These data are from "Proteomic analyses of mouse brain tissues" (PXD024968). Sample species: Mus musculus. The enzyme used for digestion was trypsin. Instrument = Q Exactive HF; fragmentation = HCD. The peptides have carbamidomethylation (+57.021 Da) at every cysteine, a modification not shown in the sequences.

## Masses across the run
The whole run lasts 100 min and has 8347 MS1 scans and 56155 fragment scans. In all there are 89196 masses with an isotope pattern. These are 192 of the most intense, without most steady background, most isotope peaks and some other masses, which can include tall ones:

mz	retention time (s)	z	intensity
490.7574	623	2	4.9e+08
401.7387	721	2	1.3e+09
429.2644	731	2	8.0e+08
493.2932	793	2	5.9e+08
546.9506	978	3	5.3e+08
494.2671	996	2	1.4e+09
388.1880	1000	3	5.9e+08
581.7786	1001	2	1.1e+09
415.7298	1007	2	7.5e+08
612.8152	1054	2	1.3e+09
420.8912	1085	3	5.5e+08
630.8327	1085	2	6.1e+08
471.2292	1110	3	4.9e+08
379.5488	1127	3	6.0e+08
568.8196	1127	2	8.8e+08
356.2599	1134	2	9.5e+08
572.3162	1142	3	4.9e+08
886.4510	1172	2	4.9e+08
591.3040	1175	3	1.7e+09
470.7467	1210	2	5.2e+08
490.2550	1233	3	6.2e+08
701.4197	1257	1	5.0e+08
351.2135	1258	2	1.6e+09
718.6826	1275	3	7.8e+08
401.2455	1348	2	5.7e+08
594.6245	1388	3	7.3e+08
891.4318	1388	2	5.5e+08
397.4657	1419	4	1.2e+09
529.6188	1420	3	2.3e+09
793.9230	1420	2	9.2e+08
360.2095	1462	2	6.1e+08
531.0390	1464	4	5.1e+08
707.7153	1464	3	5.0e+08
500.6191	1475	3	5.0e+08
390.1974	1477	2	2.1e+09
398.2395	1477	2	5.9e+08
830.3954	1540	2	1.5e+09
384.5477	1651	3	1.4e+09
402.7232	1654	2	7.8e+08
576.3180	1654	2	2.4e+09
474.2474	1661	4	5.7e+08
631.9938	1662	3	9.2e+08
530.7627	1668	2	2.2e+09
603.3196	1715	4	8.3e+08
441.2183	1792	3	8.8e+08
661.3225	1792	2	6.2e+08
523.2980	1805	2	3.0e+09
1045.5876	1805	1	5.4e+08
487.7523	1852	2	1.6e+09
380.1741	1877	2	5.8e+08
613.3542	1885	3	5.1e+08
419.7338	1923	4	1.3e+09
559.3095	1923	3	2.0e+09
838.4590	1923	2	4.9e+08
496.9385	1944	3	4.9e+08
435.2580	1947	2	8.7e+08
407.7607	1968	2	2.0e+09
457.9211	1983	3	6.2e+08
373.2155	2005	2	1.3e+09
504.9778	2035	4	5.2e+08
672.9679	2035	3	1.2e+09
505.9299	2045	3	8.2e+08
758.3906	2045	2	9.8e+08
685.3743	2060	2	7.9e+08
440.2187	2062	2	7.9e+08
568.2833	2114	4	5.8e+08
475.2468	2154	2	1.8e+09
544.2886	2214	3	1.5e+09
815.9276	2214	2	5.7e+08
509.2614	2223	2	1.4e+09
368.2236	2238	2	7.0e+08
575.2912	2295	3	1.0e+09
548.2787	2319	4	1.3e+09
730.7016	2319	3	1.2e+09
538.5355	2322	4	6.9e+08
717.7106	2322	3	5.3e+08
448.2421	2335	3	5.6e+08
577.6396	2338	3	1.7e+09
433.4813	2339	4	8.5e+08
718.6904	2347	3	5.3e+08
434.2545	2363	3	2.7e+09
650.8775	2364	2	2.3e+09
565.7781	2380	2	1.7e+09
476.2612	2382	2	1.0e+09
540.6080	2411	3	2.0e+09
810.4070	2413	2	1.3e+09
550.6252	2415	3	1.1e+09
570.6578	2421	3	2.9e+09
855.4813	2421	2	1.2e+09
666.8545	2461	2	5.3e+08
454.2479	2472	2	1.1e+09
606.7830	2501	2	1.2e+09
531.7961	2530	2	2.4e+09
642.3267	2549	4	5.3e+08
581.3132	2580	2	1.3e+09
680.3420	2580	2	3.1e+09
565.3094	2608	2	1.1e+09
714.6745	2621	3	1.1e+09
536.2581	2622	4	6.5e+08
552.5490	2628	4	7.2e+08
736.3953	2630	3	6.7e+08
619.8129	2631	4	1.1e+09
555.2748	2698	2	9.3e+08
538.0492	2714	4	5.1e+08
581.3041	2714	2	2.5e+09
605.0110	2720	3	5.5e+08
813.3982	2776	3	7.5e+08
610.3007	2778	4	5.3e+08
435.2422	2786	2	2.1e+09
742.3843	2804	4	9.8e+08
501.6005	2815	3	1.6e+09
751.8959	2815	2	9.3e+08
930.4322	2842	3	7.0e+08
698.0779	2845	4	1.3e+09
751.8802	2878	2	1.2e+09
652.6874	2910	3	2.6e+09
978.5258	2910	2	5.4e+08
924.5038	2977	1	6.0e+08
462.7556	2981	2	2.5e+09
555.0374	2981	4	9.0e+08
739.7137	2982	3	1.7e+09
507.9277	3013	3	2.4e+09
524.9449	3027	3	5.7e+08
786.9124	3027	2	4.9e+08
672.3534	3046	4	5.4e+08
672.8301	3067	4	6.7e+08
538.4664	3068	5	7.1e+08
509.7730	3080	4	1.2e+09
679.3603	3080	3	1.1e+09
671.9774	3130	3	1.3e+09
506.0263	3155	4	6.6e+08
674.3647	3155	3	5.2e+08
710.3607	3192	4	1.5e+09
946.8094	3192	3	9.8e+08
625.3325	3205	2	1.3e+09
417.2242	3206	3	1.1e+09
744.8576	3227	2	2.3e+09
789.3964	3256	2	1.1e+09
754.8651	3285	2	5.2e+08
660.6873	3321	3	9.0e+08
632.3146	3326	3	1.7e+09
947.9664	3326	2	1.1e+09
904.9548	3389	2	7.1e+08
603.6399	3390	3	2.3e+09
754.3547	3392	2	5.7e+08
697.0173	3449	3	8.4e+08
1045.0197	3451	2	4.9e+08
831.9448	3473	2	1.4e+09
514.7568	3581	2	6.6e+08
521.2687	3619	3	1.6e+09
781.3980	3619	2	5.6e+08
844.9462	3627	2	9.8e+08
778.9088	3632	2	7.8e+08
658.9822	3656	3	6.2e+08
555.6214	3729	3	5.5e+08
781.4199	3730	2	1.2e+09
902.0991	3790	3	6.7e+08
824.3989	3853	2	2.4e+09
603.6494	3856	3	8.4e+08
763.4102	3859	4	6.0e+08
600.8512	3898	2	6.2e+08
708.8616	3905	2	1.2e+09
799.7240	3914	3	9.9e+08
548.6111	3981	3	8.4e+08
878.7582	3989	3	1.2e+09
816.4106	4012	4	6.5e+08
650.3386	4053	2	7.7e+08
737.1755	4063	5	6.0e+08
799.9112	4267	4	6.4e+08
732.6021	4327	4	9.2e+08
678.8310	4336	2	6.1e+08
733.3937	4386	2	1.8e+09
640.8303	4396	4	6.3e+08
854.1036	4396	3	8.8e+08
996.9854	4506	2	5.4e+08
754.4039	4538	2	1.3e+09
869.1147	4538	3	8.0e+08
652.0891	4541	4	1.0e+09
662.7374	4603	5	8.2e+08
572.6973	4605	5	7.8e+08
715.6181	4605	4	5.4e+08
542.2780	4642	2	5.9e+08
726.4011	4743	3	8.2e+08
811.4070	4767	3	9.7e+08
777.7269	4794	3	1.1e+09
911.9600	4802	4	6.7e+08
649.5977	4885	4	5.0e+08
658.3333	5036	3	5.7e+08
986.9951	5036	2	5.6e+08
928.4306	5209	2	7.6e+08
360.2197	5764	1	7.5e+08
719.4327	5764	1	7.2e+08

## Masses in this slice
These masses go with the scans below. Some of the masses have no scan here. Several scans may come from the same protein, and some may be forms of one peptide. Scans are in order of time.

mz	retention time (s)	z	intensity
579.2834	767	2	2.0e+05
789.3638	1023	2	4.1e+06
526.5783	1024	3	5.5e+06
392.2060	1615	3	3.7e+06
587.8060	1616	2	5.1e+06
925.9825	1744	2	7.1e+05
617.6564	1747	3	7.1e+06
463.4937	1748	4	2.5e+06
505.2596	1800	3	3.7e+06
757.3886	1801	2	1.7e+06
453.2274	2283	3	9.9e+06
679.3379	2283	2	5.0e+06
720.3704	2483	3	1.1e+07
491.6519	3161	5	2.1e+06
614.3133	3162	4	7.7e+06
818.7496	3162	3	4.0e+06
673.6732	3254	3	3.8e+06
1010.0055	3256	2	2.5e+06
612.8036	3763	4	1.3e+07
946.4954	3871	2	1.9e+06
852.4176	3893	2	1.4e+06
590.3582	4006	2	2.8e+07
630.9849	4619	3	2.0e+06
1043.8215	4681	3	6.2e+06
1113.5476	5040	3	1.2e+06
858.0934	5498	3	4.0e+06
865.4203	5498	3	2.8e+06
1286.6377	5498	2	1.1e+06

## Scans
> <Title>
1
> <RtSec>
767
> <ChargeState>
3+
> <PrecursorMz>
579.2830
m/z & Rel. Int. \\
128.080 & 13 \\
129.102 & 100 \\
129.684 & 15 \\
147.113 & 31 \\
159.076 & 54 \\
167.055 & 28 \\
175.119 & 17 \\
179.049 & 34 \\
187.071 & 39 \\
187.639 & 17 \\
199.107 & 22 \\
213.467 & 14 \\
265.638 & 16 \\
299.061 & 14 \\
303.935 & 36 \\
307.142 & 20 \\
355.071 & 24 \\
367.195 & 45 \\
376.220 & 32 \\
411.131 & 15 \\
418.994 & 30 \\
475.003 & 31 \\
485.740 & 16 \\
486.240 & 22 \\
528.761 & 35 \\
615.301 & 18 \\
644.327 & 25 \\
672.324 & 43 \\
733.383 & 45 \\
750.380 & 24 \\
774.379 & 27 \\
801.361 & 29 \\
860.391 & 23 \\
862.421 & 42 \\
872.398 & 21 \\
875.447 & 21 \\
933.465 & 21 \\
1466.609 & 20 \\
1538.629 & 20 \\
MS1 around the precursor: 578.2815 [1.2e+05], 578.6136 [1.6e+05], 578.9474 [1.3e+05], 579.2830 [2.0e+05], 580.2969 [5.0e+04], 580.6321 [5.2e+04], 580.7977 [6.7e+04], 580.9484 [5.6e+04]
Interpretation: RSAGGWGEAEGGKDGTAK as its M+2 isotope (confidence 90%)
From: Ryanodine receptor 1 (Ryr1, E9PZQ0)
Peak assignments: 129.102 is y1-H2O | 147.113 is y1 | 367.195 is y8++ | 376.220 is y4 | 615.301 is b6 | 644.327 is a7 | 672.324 is b7 | 733.383 is y8 | 801.361 is b8 | 862.421 is y9 | 872.398 is b9 | 933.465 is y10

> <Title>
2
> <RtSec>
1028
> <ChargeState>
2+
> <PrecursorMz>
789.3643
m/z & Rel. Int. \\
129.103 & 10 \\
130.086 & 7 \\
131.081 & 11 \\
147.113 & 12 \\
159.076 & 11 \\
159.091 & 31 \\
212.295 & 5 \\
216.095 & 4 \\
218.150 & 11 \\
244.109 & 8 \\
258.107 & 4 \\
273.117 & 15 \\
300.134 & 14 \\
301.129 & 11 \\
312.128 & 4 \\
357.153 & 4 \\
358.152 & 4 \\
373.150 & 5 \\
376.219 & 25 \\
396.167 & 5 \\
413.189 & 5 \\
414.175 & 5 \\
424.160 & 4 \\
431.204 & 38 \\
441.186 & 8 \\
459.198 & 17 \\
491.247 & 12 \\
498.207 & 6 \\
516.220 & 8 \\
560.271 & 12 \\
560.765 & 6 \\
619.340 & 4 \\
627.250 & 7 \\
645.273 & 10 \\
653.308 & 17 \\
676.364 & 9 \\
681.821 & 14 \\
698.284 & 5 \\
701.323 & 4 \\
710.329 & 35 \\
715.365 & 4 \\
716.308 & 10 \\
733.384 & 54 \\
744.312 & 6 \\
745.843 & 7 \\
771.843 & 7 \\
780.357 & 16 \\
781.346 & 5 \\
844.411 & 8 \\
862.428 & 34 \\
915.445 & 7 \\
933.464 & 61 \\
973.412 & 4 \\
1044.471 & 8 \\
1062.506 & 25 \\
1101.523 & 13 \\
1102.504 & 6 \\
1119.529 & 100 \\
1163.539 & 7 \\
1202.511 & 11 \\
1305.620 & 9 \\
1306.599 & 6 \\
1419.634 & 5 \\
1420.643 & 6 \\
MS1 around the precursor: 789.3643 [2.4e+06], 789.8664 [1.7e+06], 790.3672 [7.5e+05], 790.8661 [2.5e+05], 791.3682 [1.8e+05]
Interpretation: SAGGWGEAEGGKDGTAK (confidence 99%)
From: Ryanodine receptor 1 (Ryr1, E9PZQ0)
Peak assignments: 129.103 is y1-H2O | 130.086 is y1-NH3 | 131.081 is a2 | 147.113 is y1 | 159.076 is b2 | 159.091 is immonium W | 216.095 is b3 | 218.150 is y2 | 244.109 is internal GW | 258.107 is internal GEA | 273.117 is b4 | 301.129 is internal GGW | 358.152 is internal GGWG | 373.150 is internal WGE | 376.219 is y4 | 431.204 is a5 | 441.186 is b5-H2O | 459.198 is b5 | 491.247 is y5 | 498.207 is b6-H2O | 516.220 is b6 | 560.271 is y12++ | 619.340 is y6 | 627.250 is b7-H2O | 653.308 is y13++ | 676.364 is y7 | 681.821 is y14++ | 698.284 is b8-H2O | 701.323 is y15-H2O++ | 710.329 is y15++ | 715.365 is y8-H2O | 716.308 is b8 | 733.384 is y8 | 745.843 is y16++ | 780.357 is p-H2O++ | 844.411 is y9-H2O | 862.428 is y9 | 915.445 is y10-H2O | 933.464 is y10 | 1062.506 is y11 | 1101.523 is y12-H2O | 1102.504 is y12-NH3 | 1119.529 is y12 | 1202.511 is b13 | 1305.620 is y13

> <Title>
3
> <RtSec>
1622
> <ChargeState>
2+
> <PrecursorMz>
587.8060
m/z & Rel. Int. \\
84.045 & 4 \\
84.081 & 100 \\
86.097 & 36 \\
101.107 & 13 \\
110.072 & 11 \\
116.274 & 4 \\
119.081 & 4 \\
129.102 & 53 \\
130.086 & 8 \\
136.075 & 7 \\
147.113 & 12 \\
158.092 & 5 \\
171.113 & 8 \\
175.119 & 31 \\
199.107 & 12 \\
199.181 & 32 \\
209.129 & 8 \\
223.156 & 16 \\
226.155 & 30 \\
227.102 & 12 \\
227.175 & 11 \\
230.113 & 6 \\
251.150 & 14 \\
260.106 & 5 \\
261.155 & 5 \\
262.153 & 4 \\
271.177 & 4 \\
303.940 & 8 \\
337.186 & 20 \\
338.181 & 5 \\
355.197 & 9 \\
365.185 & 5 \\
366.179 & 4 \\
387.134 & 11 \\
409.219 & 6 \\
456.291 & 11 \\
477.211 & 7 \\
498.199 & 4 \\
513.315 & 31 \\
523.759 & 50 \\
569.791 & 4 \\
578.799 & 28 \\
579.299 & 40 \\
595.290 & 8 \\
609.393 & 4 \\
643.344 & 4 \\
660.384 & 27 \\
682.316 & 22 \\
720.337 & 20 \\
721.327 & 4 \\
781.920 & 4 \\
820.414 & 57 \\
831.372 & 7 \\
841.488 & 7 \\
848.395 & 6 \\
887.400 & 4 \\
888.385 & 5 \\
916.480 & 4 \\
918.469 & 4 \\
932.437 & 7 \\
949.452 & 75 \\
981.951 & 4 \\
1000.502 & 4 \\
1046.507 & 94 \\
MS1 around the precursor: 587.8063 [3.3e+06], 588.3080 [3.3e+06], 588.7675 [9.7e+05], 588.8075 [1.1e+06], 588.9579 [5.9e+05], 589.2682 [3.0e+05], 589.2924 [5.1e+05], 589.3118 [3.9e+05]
Interpretation: KPECFGPALR (confidence 99%)
From: Ryanodine receptor 1 (Ryr1, E9PZQ0)
Peak assignments: 84.045 is immonium E-H2O | 84.081 is immonium K-NH3 | 86.097 is immonium L/I | 101.107 is a1 | 158.092 is y1-NH3 | 175.119 is y1 | 199.107 is internal PE-CO | 209.129 is b2-NH3 | 226.155 is b2 | 227.102 is internal PE | 271.177 is y2-NH3 | 337.186 is b3-H2O | 355.197 is b3 | 387.134 is internal PEC | 456.291 is y4 | 498.199 is b4-NH3 | 513.315 is y5 | 523.759 is y9++ | 578.799 is p-H2O++ | 579.299 is p-NH3++ | 660.384 is y6 | 820.414 is y7 | 887.400 is b8 | 932.437 is y8-NH3 | 949.452 is y8 | 1000.502 is b9 | 1046.507 is y9

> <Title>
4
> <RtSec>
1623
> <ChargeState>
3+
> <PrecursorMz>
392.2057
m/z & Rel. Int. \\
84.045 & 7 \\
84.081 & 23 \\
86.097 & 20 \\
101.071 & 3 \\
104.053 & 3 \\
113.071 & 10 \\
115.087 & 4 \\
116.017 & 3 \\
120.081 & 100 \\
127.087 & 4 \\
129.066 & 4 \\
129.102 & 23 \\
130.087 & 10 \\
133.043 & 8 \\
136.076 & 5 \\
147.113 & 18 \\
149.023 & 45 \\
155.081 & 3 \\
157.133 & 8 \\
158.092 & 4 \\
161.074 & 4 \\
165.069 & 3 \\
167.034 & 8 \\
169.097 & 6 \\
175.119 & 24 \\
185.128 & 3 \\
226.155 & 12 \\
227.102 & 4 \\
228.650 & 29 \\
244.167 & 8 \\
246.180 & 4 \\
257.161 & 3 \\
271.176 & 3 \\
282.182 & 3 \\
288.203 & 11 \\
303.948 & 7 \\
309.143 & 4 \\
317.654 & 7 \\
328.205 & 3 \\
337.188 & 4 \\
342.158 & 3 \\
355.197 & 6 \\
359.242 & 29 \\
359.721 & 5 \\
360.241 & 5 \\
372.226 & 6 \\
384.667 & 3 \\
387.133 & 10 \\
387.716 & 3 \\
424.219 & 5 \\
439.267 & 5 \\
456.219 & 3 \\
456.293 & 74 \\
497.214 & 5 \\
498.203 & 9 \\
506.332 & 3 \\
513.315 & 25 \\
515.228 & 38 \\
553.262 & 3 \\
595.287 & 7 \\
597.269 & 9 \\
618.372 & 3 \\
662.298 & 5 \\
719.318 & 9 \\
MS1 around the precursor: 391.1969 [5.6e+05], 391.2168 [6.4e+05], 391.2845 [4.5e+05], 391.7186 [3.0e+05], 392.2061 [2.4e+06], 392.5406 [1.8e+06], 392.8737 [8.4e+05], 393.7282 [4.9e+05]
Same neutral mass as scan 3, at another charge and at about the same time. Recurring here: that scan's b2, b3, y1, y4 and y5.
Interpretation: KPECFGPALR (confidence 99%)
From: Ryanodine receptor 1 (Ryr1, E9PZQ0)
Peak assignments: 84.045 is immonium E-H2O | 84.081 is immonium K-NH3 | 86.097 is immonium L/I | 120.081 is immonium F | 127.087 is internal GP-CO | 133.043 is immonium C(cam) | 155.081 is internal GP | 157.133 is internal AL-CO | 158.092 is y1-NH3 | 169.097 is b3-H2O++ | 175.119 is y1 | 185.128 is internal AL | 226.155 is b2 | 227.102 is internal PE | 228.650 is y4++ | 257.161 is y5++ | 271.176 is y2-NH3 | 282.182 is internal PAL | 288.203 is y2 | 337.188 is b3-H2O | 355.197 is b3 | 359.242 is y3 | 387.133 is internal PEC | 439.267 is y4-NH3 | 456.293 is y4 | 497.214 is b4-H2O | 498.203 is b4-NH3 | 513.315 is y5 | 515.228 is b4 | 662.298 is b5 | 719.318 is b6

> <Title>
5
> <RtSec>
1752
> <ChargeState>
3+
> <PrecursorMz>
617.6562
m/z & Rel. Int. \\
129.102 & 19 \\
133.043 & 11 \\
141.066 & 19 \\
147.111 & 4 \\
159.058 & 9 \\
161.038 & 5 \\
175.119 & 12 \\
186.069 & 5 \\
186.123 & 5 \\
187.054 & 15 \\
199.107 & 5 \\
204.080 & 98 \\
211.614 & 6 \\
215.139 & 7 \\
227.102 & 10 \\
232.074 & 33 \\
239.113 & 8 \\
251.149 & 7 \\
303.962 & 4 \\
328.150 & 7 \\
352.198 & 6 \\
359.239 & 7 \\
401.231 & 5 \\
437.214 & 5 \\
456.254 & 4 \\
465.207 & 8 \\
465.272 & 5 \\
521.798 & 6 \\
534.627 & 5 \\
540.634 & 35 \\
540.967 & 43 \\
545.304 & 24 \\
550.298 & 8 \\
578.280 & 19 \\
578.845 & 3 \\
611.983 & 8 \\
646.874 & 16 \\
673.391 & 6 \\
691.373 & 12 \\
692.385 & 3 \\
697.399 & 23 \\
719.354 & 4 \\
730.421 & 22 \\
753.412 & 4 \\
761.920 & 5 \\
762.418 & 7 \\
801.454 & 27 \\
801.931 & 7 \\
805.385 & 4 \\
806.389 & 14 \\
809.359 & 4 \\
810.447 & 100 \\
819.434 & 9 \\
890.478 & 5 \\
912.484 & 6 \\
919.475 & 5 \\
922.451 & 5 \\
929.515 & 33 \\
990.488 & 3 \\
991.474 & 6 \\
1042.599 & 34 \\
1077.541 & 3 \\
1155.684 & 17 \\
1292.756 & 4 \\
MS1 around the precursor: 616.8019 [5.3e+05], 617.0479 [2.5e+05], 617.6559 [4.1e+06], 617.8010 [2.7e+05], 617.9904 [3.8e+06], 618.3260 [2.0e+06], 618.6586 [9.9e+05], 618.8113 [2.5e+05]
Interpretation: CAPETHLIQAGKGEALR (confidence 99%)
From: Ryanodine receptor 1 (Ryr1, E9PZQ0)
Peak assignments: 133.043 is a1 | 175.119 is y1 | 186.123 is internal GK | 199.107 is internal PE-CO | 204.080 is a2 | 227.102 is internal PE | 232.074 is b2 | 239.113 is internal TH | 251.149 is internal HL | 328.150 is internal PET | 352.198 is internal THL | 359.239 is y3 | 401.231 is y8++ | 456.254 is y9-H2O++ | 465.207 is internal PETH | 521.798 is y10++ | 540.634 is y15+++ | 540.967 is y15+++ 13C | 545.304 is y5 | 611.983 is p-NH3+++ | 646.874 is y12++ | 691.373 is internal PETHLI | 697.399 is y13++ | 730.421 is y7 | 753.412 is y14-NH3++ | 761.920 is y14++ | 762.418 is y14++ 13C | 801.454 is y8 | 801.931 is y15-NH3++ | 809.359 is b7 | 810.447 is y15++ | 912.484 is y9-NH3 | 922.451 is b8 | 929.515 is y9 | 1042.599 is y10 | 1155.684 is y11

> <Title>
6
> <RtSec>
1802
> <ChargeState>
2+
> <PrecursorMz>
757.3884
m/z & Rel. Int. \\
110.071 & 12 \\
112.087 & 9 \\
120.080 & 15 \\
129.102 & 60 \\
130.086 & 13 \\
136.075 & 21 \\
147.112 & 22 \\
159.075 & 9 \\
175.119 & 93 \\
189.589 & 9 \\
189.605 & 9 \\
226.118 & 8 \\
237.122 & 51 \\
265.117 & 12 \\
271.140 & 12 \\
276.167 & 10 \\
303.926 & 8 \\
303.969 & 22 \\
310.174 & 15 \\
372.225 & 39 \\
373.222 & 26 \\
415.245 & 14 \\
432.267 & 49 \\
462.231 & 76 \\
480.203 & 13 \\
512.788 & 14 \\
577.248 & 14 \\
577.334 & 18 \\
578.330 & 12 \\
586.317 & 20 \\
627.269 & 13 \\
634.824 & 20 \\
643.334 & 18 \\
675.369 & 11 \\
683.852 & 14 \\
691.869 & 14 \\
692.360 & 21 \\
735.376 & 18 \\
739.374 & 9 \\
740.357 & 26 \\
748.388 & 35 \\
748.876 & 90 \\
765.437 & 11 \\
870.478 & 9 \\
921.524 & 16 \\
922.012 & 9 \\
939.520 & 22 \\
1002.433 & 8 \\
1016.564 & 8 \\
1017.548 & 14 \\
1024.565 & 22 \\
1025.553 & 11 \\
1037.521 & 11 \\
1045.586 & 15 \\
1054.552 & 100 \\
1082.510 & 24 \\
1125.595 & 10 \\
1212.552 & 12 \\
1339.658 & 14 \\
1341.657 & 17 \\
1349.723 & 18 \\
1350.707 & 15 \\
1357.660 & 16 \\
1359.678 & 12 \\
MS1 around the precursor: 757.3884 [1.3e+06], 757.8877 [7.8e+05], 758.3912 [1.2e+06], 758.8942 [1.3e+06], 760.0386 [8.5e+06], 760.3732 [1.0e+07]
Interpretation: MPNHFLQVDTRR (confidence 99%)
From: Ryanodine receptor 1 (Ryr1, E9PZQ0)
Peak assignments: 110.071 is immonium H | 112.087 is immonium R-NH3 | 120.080 is immonium F | 175.119 is y1 | 415.245 is y3-NH3 | 432.267 is y3 | 480.203 is b4 | 586.317 is y9++ | 627.269 is b5 | 634.824 is y10-NH3++ | 691.869 is y11++ | 740.357 is b6 | 748.388 is p-H2O++ | 748.876 is p-NH3++ | 870.478 is y7-NH3 | 1016.564 is y8-H2O | 1017.548 is y8-NH3 | 1082.510 is b9 | 1339.658 is b11

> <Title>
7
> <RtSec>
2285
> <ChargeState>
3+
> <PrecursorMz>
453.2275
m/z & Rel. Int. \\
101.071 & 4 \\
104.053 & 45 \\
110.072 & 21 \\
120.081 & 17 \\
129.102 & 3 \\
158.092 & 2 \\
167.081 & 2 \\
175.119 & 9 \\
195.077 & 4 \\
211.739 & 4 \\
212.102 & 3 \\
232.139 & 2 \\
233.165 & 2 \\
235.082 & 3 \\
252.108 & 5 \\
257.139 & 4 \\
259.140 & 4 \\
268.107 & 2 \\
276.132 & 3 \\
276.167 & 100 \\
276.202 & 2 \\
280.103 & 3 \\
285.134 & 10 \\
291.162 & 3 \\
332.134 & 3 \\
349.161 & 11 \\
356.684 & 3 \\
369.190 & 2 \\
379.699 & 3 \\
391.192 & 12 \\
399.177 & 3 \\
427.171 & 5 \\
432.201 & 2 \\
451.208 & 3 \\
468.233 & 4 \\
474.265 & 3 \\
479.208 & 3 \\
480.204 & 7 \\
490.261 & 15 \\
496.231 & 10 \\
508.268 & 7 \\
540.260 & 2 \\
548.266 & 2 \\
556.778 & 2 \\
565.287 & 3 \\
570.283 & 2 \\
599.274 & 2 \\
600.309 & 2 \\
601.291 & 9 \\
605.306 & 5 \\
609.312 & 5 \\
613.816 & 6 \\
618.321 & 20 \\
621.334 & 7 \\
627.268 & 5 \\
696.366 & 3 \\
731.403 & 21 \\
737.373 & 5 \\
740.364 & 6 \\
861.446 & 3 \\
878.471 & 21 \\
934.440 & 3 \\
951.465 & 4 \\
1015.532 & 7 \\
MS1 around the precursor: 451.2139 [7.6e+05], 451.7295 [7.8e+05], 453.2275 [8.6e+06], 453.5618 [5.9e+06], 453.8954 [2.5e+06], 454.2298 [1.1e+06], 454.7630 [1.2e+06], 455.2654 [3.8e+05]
Compared with scan 6, the neutral mass is about 156.10 Da lighter. The peaks in common include that scan's b4, b5 and y1. Shifted by that mass, divided by the ion's charge: scan 6's y3 to 276.167 (y2 here), y9++ to 508.268 (y8++ here), y11++ to 613.816 (y10++ here).
Interpretation: MPNHFLQVDTR (confidence 99%)
From: Ryanodine receptor 1 (Ryr1, E9PZQ0)
Peak assignments: 101.071 is immonium Q | 104.053 is immonium M | 110.072 is immonium H | 120.081 is immonium F | 158.092 is y1-NH3 | 175.119 is y1 | 212.102 is internal PN | 252.108 is internal NH | 257.139 is internal HF-CO | 259.140 is y2-NH3 | 276.167 is y2 | 285.134 is internal HF | 349.161 is internal PNH | 391.192 is y3 | 399.177 is internal NHF | 480.204 is b4 | 490.261 is y4 | 496.231 is internal PNHF | 508.268 is y8++ | 556.778 is y9-NH3++ | 565.287 is y9++ | 599.274 is a5 | 600.309 is y5-H2O | 601.291 is y5-NH3 | 605.306 is y10-NH3++ | 609.312 is internal PNHFL | 613.816 is y10++ | 618.321 is y5 | 627.268 is b5 | 731.403 is y6 | 737.373 is internal PNHFLQ | 861.446 is y7-NH3 | 878.471 is y7 | 1015.532 is y8

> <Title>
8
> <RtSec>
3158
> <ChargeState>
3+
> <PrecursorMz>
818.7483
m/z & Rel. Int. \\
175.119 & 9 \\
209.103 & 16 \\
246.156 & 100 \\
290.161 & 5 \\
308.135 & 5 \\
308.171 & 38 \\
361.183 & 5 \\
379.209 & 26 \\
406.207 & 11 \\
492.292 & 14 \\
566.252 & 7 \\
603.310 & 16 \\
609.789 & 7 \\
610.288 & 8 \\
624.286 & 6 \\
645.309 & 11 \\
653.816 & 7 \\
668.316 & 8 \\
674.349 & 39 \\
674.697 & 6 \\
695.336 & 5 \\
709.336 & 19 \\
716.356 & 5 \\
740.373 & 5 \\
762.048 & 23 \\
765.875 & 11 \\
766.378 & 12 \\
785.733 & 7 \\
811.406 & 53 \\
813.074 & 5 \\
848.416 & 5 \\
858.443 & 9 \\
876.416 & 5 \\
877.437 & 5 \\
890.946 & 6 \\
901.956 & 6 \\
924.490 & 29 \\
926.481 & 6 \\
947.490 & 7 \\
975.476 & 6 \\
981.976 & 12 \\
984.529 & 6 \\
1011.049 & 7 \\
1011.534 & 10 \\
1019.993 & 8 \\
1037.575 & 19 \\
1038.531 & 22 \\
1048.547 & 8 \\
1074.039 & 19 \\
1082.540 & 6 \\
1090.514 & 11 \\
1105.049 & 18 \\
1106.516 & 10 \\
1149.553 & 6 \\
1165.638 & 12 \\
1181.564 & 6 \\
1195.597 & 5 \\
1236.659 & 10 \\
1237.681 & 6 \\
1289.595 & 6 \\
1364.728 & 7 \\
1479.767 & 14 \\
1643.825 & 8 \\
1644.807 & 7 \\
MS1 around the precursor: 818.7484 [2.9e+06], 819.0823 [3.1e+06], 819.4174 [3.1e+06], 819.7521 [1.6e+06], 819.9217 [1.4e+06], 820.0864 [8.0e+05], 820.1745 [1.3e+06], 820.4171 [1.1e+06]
Interpretation: VAHALCSHVDQAQLLHALEDAR (confidence 99%)
From: Ryanodine receptor 1 (Ryr1, E9PZQ0)
Peak assignments: 175.119 is y1 | 209.103 is internal AH | 246.156 is y2 | 290.161 is b3-H2O | 308.171 is b3 | 361.183 is y3 | 379.209 is b4 | 406.207 is y7++ | 492.292 is b5 | 603.310 is y5 | 609.789 is b11++ | 610.288 is b11++ 13C | 645.309 is b12++ | 674.349 is y6 | 709.336 is b13++ | 716.356 is y19+++ | 740.373 is y13++ | 762.048 is y20+++ | 765.875 is b14++ | 766.378 is b14++ 13C | 811.406 is y7 | 813.074 is p-NH3+++ | 848.416 is a8 | 858.443 is y15++ | 876.416 is b8 | 890.946 is b16++ | 901.956 is y16++ | 924.490 is y8 | 947.490 is a9 | 975.476 is b9 | 981.976 is y17++ | 1037.575 is y9 | 1038.531 is y18++ | 1074.039 is y19++ | 1090.514 is b10 | 1105.049 is b20++ | 1165.638 is y10 | 1236.659 is y11 | 1289.595 is b12 | 1364.728 is y12 | 1479.767 is y13 | 1643.825 is b15

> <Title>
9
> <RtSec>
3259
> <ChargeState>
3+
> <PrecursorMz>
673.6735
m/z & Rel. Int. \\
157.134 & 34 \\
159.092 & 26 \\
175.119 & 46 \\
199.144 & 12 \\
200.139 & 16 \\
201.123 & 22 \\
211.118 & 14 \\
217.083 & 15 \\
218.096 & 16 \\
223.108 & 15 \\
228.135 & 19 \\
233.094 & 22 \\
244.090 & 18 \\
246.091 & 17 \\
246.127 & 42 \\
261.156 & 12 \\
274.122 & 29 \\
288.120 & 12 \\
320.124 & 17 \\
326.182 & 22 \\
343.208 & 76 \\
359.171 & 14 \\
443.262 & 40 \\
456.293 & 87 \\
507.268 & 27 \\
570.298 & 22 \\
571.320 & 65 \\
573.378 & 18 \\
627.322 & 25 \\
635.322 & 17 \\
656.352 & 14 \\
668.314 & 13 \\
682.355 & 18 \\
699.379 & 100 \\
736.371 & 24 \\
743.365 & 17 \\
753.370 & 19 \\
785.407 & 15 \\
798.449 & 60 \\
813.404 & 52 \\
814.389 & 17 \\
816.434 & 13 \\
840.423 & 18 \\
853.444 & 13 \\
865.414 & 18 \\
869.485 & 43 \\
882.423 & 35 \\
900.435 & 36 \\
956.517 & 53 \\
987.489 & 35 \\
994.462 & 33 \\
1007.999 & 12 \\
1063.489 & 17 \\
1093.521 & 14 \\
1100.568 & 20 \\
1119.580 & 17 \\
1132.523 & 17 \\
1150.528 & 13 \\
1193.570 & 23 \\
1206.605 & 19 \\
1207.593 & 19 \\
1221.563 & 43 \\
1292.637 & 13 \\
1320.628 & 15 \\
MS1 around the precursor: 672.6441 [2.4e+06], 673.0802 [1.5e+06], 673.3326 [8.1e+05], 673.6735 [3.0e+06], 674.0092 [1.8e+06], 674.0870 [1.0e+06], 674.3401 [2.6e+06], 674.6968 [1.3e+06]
Interpretation: DRVAQGWSYSAVQDIPAR (confidence 99%)
From: Ryanodine receptor 1 (Ryr1, E9PZQ0)
Peak assignments: 159.092 is immonium W | 175.119 is y1 | 200.139 is internal VQ-CO | 228.135 is internal VQ | 326.182 is y3-NH3 | 343.208 is y3 | 456.293 is y4 | 570.298 is b5 | 571.320 is y5 | 627.322 is b6 | 682.355 is y6-NH3 | 699.379 is y6 | 785.407 is a7 | 798.449 is y7 | 813.404 is b7 | 869.485 is y8 | 882.423 is b8-H2O | 900.435 is b8 | 956.517 is y9 | 1063.489 is b9 | 1119.580 is y10 | 1132.523 is b10-H2O | 1150.528 is b10 | 1193.570 is a11 | 1206.605 is y11 | 1221.563 is b11 | 1292.637 is a12 | 1320.628 is b12

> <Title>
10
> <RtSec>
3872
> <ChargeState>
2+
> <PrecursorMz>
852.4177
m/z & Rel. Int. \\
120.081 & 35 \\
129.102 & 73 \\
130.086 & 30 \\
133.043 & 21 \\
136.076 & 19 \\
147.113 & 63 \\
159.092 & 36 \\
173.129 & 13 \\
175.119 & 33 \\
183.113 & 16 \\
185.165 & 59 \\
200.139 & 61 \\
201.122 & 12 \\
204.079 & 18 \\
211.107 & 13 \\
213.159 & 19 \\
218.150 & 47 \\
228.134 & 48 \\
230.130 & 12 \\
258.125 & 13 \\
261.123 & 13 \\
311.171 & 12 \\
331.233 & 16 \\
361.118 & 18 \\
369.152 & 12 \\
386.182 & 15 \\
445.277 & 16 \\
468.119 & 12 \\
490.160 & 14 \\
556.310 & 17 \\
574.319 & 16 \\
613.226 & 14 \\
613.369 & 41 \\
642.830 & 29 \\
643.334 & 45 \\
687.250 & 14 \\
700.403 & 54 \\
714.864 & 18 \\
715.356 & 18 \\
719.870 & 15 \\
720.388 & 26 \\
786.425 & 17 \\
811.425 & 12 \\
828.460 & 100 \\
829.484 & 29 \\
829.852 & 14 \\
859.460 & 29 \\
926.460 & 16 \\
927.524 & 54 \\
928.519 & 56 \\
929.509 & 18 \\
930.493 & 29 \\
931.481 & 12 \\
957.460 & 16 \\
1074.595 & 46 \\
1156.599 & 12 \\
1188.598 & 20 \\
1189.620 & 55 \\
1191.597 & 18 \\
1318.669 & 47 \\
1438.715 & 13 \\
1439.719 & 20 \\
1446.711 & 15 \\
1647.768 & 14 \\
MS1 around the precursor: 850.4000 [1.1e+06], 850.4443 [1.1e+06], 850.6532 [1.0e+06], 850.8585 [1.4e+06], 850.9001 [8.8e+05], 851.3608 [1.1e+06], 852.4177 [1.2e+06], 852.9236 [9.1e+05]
Interpretation: WAQEDFVQSPELVR (confidence 90%)
From: Ryanodine receptor 1 (Ryr1, E9PZQ0)
Peak assignments: 120.081 is immonium F | 159.092 is immonium W | 175.119 is y1 | 230.130 is a2 | 258.125 is b2 | 369.152 is b3-NH3 | 386.182 is b3 | 613.226 is b5-NH3 | 613.369 is y5 | 700.403 is y6 | 714.864 is y12-H2O++ | 715.356 is y12-NH3++ | 811.425 is y7-NH3 | 828.460 is y7 | 927.524 is y8 | 928.519 is y8 13C | 1074.595 is y9 | 1189.620 is y10 | 1318.669 is y11 | 1446.711 is y12

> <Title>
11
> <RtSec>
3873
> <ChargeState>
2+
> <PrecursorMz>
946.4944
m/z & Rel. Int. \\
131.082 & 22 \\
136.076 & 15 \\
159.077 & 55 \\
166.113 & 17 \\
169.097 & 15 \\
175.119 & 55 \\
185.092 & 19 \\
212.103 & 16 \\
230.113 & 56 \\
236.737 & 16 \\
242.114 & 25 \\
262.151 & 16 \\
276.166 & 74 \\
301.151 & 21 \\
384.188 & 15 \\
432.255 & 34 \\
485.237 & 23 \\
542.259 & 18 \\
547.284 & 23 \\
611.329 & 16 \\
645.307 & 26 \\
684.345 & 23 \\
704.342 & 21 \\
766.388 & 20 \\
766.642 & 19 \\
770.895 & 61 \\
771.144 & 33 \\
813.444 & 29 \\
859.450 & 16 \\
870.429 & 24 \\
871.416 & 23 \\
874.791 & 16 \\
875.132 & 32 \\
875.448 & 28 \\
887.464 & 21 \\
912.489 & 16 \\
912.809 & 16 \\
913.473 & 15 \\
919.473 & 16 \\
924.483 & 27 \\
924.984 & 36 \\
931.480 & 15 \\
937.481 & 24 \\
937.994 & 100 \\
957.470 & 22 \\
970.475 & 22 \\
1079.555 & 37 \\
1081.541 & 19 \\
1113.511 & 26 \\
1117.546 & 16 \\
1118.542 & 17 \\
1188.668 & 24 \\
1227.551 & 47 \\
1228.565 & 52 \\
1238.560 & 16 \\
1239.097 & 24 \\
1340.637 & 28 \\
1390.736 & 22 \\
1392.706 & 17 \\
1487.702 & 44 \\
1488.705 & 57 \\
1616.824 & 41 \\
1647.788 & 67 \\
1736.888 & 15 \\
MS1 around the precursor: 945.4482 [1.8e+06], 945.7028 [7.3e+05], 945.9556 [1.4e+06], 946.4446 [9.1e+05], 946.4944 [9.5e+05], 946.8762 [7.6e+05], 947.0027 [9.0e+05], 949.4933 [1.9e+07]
Interpretation: RSMLSEYIVPLTPETR (confidence 90%)
From: Ryanodine receptor 1 (Ryr1, E9PZQ0)
Peak assignments: 136.076 is immonium Y | 175.119 is y1 | 276.166 is y2 | 485.237 is y4-NH3 | 704.342 is b6 | 813.444 is y7 | 859.450 is b15++ | 937.481 is p-H2O++ | 937.994 is p-NH3++ | 1079.555 is b9 | 1188.668 is y10 | 1390.736 is b12 | 1616.824 is b14

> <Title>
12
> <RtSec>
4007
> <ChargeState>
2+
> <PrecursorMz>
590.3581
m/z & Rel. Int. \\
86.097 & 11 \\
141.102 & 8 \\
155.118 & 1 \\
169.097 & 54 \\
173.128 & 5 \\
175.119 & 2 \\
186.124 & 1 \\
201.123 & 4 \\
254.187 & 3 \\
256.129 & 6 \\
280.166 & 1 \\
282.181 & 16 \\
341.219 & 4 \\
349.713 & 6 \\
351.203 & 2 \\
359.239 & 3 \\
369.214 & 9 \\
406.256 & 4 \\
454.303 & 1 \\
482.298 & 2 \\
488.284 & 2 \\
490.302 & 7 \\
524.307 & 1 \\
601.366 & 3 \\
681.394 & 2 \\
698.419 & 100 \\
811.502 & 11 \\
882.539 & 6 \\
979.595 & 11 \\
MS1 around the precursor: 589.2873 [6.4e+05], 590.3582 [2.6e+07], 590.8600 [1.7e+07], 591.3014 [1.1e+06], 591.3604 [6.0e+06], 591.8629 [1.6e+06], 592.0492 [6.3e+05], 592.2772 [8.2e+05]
Interpretation: LSPAIPLEALR (confidence 99%)
From: Ryanodine receptor 1 (Ryr1, E9PZQ0)
Peak assignments: 86.097 is immonium L/I | 141.102 is internal PA-CO | 169.097 is internal PA | 173.128 is a2 | 175.119 is y1 | 201.123 is b2 | 256.129 is internal SPA | 280.166 is b3-H2O | 282.181 is internal PAI | 341.219 is a4 | 349.713 is y6++ | 351.203 is b4-H2O | 359.239 is y3 | 369.214 is b4 | 406.256 is y7++ | 454.303 is a5 | 482.298 is b5 | 488.284 is y4 | 490.302 is y9++ | 524.307 is internal PLEAL | 601.366 is y5 | 681.394 is y6-NH3 | 698.419 is y6 | 811.502 is y7 | 882.539 is y8 | 979.595 is y9

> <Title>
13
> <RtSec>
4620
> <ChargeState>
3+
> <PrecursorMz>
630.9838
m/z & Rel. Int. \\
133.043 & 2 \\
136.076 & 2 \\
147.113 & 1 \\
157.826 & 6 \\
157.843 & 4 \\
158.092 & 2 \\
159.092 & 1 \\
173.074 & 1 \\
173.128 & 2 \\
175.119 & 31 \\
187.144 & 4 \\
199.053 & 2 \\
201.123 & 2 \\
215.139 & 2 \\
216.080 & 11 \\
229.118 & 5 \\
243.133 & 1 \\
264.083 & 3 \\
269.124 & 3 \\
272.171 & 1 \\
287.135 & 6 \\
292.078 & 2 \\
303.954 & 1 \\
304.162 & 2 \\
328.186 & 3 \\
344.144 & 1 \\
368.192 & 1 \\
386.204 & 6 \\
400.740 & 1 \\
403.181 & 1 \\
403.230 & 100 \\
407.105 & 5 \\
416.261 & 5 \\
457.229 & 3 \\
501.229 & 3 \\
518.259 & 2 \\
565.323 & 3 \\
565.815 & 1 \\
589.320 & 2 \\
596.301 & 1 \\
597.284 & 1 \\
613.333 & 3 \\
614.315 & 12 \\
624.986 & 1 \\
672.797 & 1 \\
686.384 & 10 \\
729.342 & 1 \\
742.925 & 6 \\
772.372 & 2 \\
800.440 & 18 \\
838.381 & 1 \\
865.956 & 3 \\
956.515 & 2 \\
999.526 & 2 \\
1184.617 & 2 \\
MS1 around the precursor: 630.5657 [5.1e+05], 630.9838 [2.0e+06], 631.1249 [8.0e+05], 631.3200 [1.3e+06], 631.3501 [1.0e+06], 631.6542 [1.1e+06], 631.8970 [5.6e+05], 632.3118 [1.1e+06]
Interpretation: CMDILELSERLDLQR (confidence 99%)
From: Ryanodine receptor 1 (Ryr1, E9PZQ0)
Peak assignments: 133.043 is a1 | 158.092 is y1-NH3 | 175.119 is y1 | 264.083 is a2 | 292.078 is b2 | 400.740 is y6++ | 407.105 is b3 | 416.261 is y3 | 565.323 is y9++ | 624.986 is p-H2O+++ | 686.384 is y11++ | 729.342 is b12-H2O++ | 742.925 is y12++ | 800.440 is y13++ | 865.956 is y14++ | 999.526 is y8-NH3

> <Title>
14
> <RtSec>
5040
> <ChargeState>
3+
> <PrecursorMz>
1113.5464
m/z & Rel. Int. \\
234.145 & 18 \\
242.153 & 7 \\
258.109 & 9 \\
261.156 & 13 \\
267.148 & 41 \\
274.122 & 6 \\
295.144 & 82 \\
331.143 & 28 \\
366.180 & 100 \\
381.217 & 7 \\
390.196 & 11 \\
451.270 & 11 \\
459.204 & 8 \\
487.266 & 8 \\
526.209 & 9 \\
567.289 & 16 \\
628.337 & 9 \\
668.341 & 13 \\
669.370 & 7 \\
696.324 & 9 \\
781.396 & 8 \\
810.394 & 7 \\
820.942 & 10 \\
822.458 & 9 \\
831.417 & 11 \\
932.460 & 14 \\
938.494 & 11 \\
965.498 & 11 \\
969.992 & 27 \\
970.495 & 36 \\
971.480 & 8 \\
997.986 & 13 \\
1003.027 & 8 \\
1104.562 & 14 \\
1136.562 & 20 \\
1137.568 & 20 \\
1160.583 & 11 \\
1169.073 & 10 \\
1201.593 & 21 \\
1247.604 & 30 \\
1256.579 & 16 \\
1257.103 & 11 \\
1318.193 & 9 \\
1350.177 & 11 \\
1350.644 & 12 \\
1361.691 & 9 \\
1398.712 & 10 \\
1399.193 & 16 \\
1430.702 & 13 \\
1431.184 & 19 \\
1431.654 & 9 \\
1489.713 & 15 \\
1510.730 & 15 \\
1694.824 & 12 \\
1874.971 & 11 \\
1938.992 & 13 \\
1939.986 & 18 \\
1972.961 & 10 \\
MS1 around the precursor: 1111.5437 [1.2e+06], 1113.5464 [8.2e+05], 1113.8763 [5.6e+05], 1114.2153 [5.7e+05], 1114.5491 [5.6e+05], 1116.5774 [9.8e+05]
Interpretation: FFAICGLQEGFEPFAINM[+15.9949]QRPVTTWFSK as its M+1 isotope (confidence 90%)
From: Ryanodine receptor 1 (Ryr1, E9PZQ0)
Peak assignments: 234.145 is y2 | 258.109 is internal QE | 267.148 is a2 | 274.122 is internal IC | 295.144 is b2 | 331.143 is internal ICG | 366.180 is b3 | 381.217 is y3 | 459.204 is internal CGLQ | 567.289 is y4 | 668.341 is y5 | 696.324 is b6 | 965.498 is y8 | 969.992 is y16++ | 970.495 is y16++ 13C | 1104.562 is y9-NH3 | 1136.562 is y19++ | 1256.579 is y21-NH3++ | 1350.177 is y23++ | 1510.730 is y12 | 1938.992 is y16 | 1939.986 is y16 13C

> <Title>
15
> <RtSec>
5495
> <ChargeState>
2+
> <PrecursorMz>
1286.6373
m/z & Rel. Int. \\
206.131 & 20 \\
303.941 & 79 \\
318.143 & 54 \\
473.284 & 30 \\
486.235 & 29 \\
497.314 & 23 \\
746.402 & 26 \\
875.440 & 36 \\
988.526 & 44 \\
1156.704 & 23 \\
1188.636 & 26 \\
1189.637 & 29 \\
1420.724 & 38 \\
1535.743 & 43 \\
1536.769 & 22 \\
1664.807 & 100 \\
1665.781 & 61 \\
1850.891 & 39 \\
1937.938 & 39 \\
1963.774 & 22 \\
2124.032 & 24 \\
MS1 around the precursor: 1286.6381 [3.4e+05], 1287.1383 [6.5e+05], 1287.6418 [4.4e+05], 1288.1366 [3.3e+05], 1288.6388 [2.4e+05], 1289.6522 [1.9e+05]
Interpretation: AYTISVSSVEDTMSLLECLGQIR (confidence 99%)
From: Ryanodine receptor 1 (Ryr1, E9PZQ0)
Peak assignments: 318.143 is b3-H2O | 473.284 is y4 | 746.402 is y6 | 875.440 is y7 | 988.526 is y8 | 1188.636 is y10 | 1189.637 is y10 13C | 1420.724 is y12 | 1535.743 is y13 | 1664.807 is y14 | 1850.891 is y16 | 1937.938 is y17 | 2124.032 is y19

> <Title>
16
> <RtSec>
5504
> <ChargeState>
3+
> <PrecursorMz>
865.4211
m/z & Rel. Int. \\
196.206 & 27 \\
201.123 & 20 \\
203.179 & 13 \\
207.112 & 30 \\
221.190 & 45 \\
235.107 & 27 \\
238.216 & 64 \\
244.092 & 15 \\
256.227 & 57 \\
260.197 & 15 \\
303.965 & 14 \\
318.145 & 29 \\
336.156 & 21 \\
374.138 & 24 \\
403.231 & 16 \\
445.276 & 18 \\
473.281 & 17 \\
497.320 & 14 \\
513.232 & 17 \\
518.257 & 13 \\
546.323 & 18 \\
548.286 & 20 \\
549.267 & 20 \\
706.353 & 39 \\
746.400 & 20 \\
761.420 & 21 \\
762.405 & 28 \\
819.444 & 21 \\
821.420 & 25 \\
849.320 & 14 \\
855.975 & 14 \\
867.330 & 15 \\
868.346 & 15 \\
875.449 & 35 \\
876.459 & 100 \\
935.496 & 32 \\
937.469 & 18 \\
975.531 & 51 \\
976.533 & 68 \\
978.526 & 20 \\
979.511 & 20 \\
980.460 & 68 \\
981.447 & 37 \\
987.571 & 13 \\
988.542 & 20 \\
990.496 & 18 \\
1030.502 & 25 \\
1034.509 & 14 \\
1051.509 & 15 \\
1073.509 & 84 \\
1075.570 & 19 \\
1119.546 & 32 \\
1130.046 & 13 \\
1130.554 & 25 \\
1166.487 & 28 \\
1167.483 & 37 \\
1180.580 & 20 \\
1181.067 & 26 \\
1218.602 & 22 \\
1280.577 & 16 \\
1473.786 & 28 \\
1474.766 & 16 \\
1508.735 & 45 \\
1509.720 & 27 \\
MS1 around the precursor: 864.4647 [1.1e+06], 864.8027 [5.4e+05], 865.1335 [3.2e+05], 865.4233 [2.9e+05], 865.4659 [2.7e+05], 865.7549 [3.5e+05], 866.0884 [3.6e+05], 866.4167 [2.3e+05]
Interpretation: AYTISVSSVEDTMSLLECLGQIR with a sodium ion in place of a proton (+21.982 Da); the site is not settled (confidence 40%); or other (confidence 60%)
From: Ryanodine receptor 1 (Ryr1, E9PZQ0), if the peptide is right
Peak assignments: 207.112 is a2 | 235.107 is b2 | 318.145 is b3-H2O | 336.156 is b3 | 473.281 is y4 | 518.257 is b5-H2O | 746.400 is y6 | 875.449 is y7 | 980.460 is y17++ | 988.542 is y8 | 1073.509 is y19++ | 1130.046 is y20++ | 1130.554 is y20++ 13C | 1180.580 is y21++

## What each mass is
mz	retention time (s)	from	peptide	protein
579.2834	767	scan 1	RSAGGWGEAEGGKDGTAK as its M+2 isotope	Ryr1
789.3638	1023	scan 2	SAGGWGEAEGGKDGTAK	Ryr1
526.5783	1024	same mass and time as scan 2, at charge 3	SAGGWGEAEGGKDGTAK	Ryr1
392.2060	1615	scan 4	KPECFGPALR	Ryr1
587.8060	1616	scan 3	KPECFGPALR	Ryr1
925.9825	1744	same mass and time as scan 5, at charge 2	CAPETHLIQAGKGEALR	Ryr1
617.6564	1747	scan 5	CAPETHLIQAGKGEALR	Ryr1
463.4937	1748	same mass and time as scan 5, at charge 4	CAPETHLIQAGKGEALR	Ryr1
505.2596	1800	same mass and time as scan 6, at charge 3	MPNHFLQVDTRR	Ryr1
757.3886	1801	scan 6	MPNHFLQVDTRR	Ryr1
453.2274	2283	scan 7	MPNHFLQVDTR	Ryr1
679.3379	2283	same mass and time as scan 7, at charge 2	MPNHFLQVDTR	Ryr1
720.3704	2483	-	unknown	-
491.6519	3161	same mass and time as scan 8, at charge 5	VAHALCSHVDQAQLLHALEDAR	Ryr1
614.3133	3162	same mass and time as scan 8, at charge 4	VAHALCSHVDQAQLLHALEDAR	Ryr1
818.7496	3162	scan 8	VAHALCSHVDQAQLLHALEDAR	Ryr1
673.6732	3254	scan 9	DRVAQGWSYSAVQDIPAR	Ryr1
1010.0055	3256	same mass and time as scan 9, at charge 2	DRVAQGWSYSAVQDIPAR	Ryr1
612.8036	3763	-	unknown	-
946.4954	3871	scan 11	RSMLSEYIVPLTPETR	Ryr1
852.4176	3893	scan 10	WAQEDFVQSPELVR	Ryr1
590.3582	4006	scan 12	LSPAIPLEALR	Ryr1
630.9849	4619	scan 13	CMDILELSERLDLQR	Ryr1
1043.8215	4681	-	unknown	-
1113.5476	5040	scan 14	FFAICGLQEGFEPFAINM[+15.9949]QRPVTTWFSK as its M+1 isotope	Ryr1
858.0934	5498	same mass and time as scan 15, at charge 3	AYTISVSSVEDTMSLLECLGQIR	Ryr1
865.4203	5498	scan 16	AYTISVSSVEDTMSLLECLGQIR and a sodium ion in place of a proton (+21.982 Da), position not fixed by the fragments (only a guess)	Ryr1, if the peptide is right
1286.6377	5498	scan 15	AYTISVSSVEDTMSLLECLGQIR	Ryr1

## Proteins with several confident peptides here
- Scans 1, 2, 3, 4, 5, 6, 7, 8, 9, 10, 11, 12, 13, 14 and 15: 14 peptides of Ryanodine receptor 1 (Ryr1, E9PZQ0). These scans cover residues 1000-1017, 1214-1241, 1338-1355, 1609-1620, 1648-1662, 1682-1703, 1729-1744, 1800-1810, 2106-2119, 2142-2164, 2361-2370 and 2437-2453 of its 5035 residues. Scan 16 may belong here too.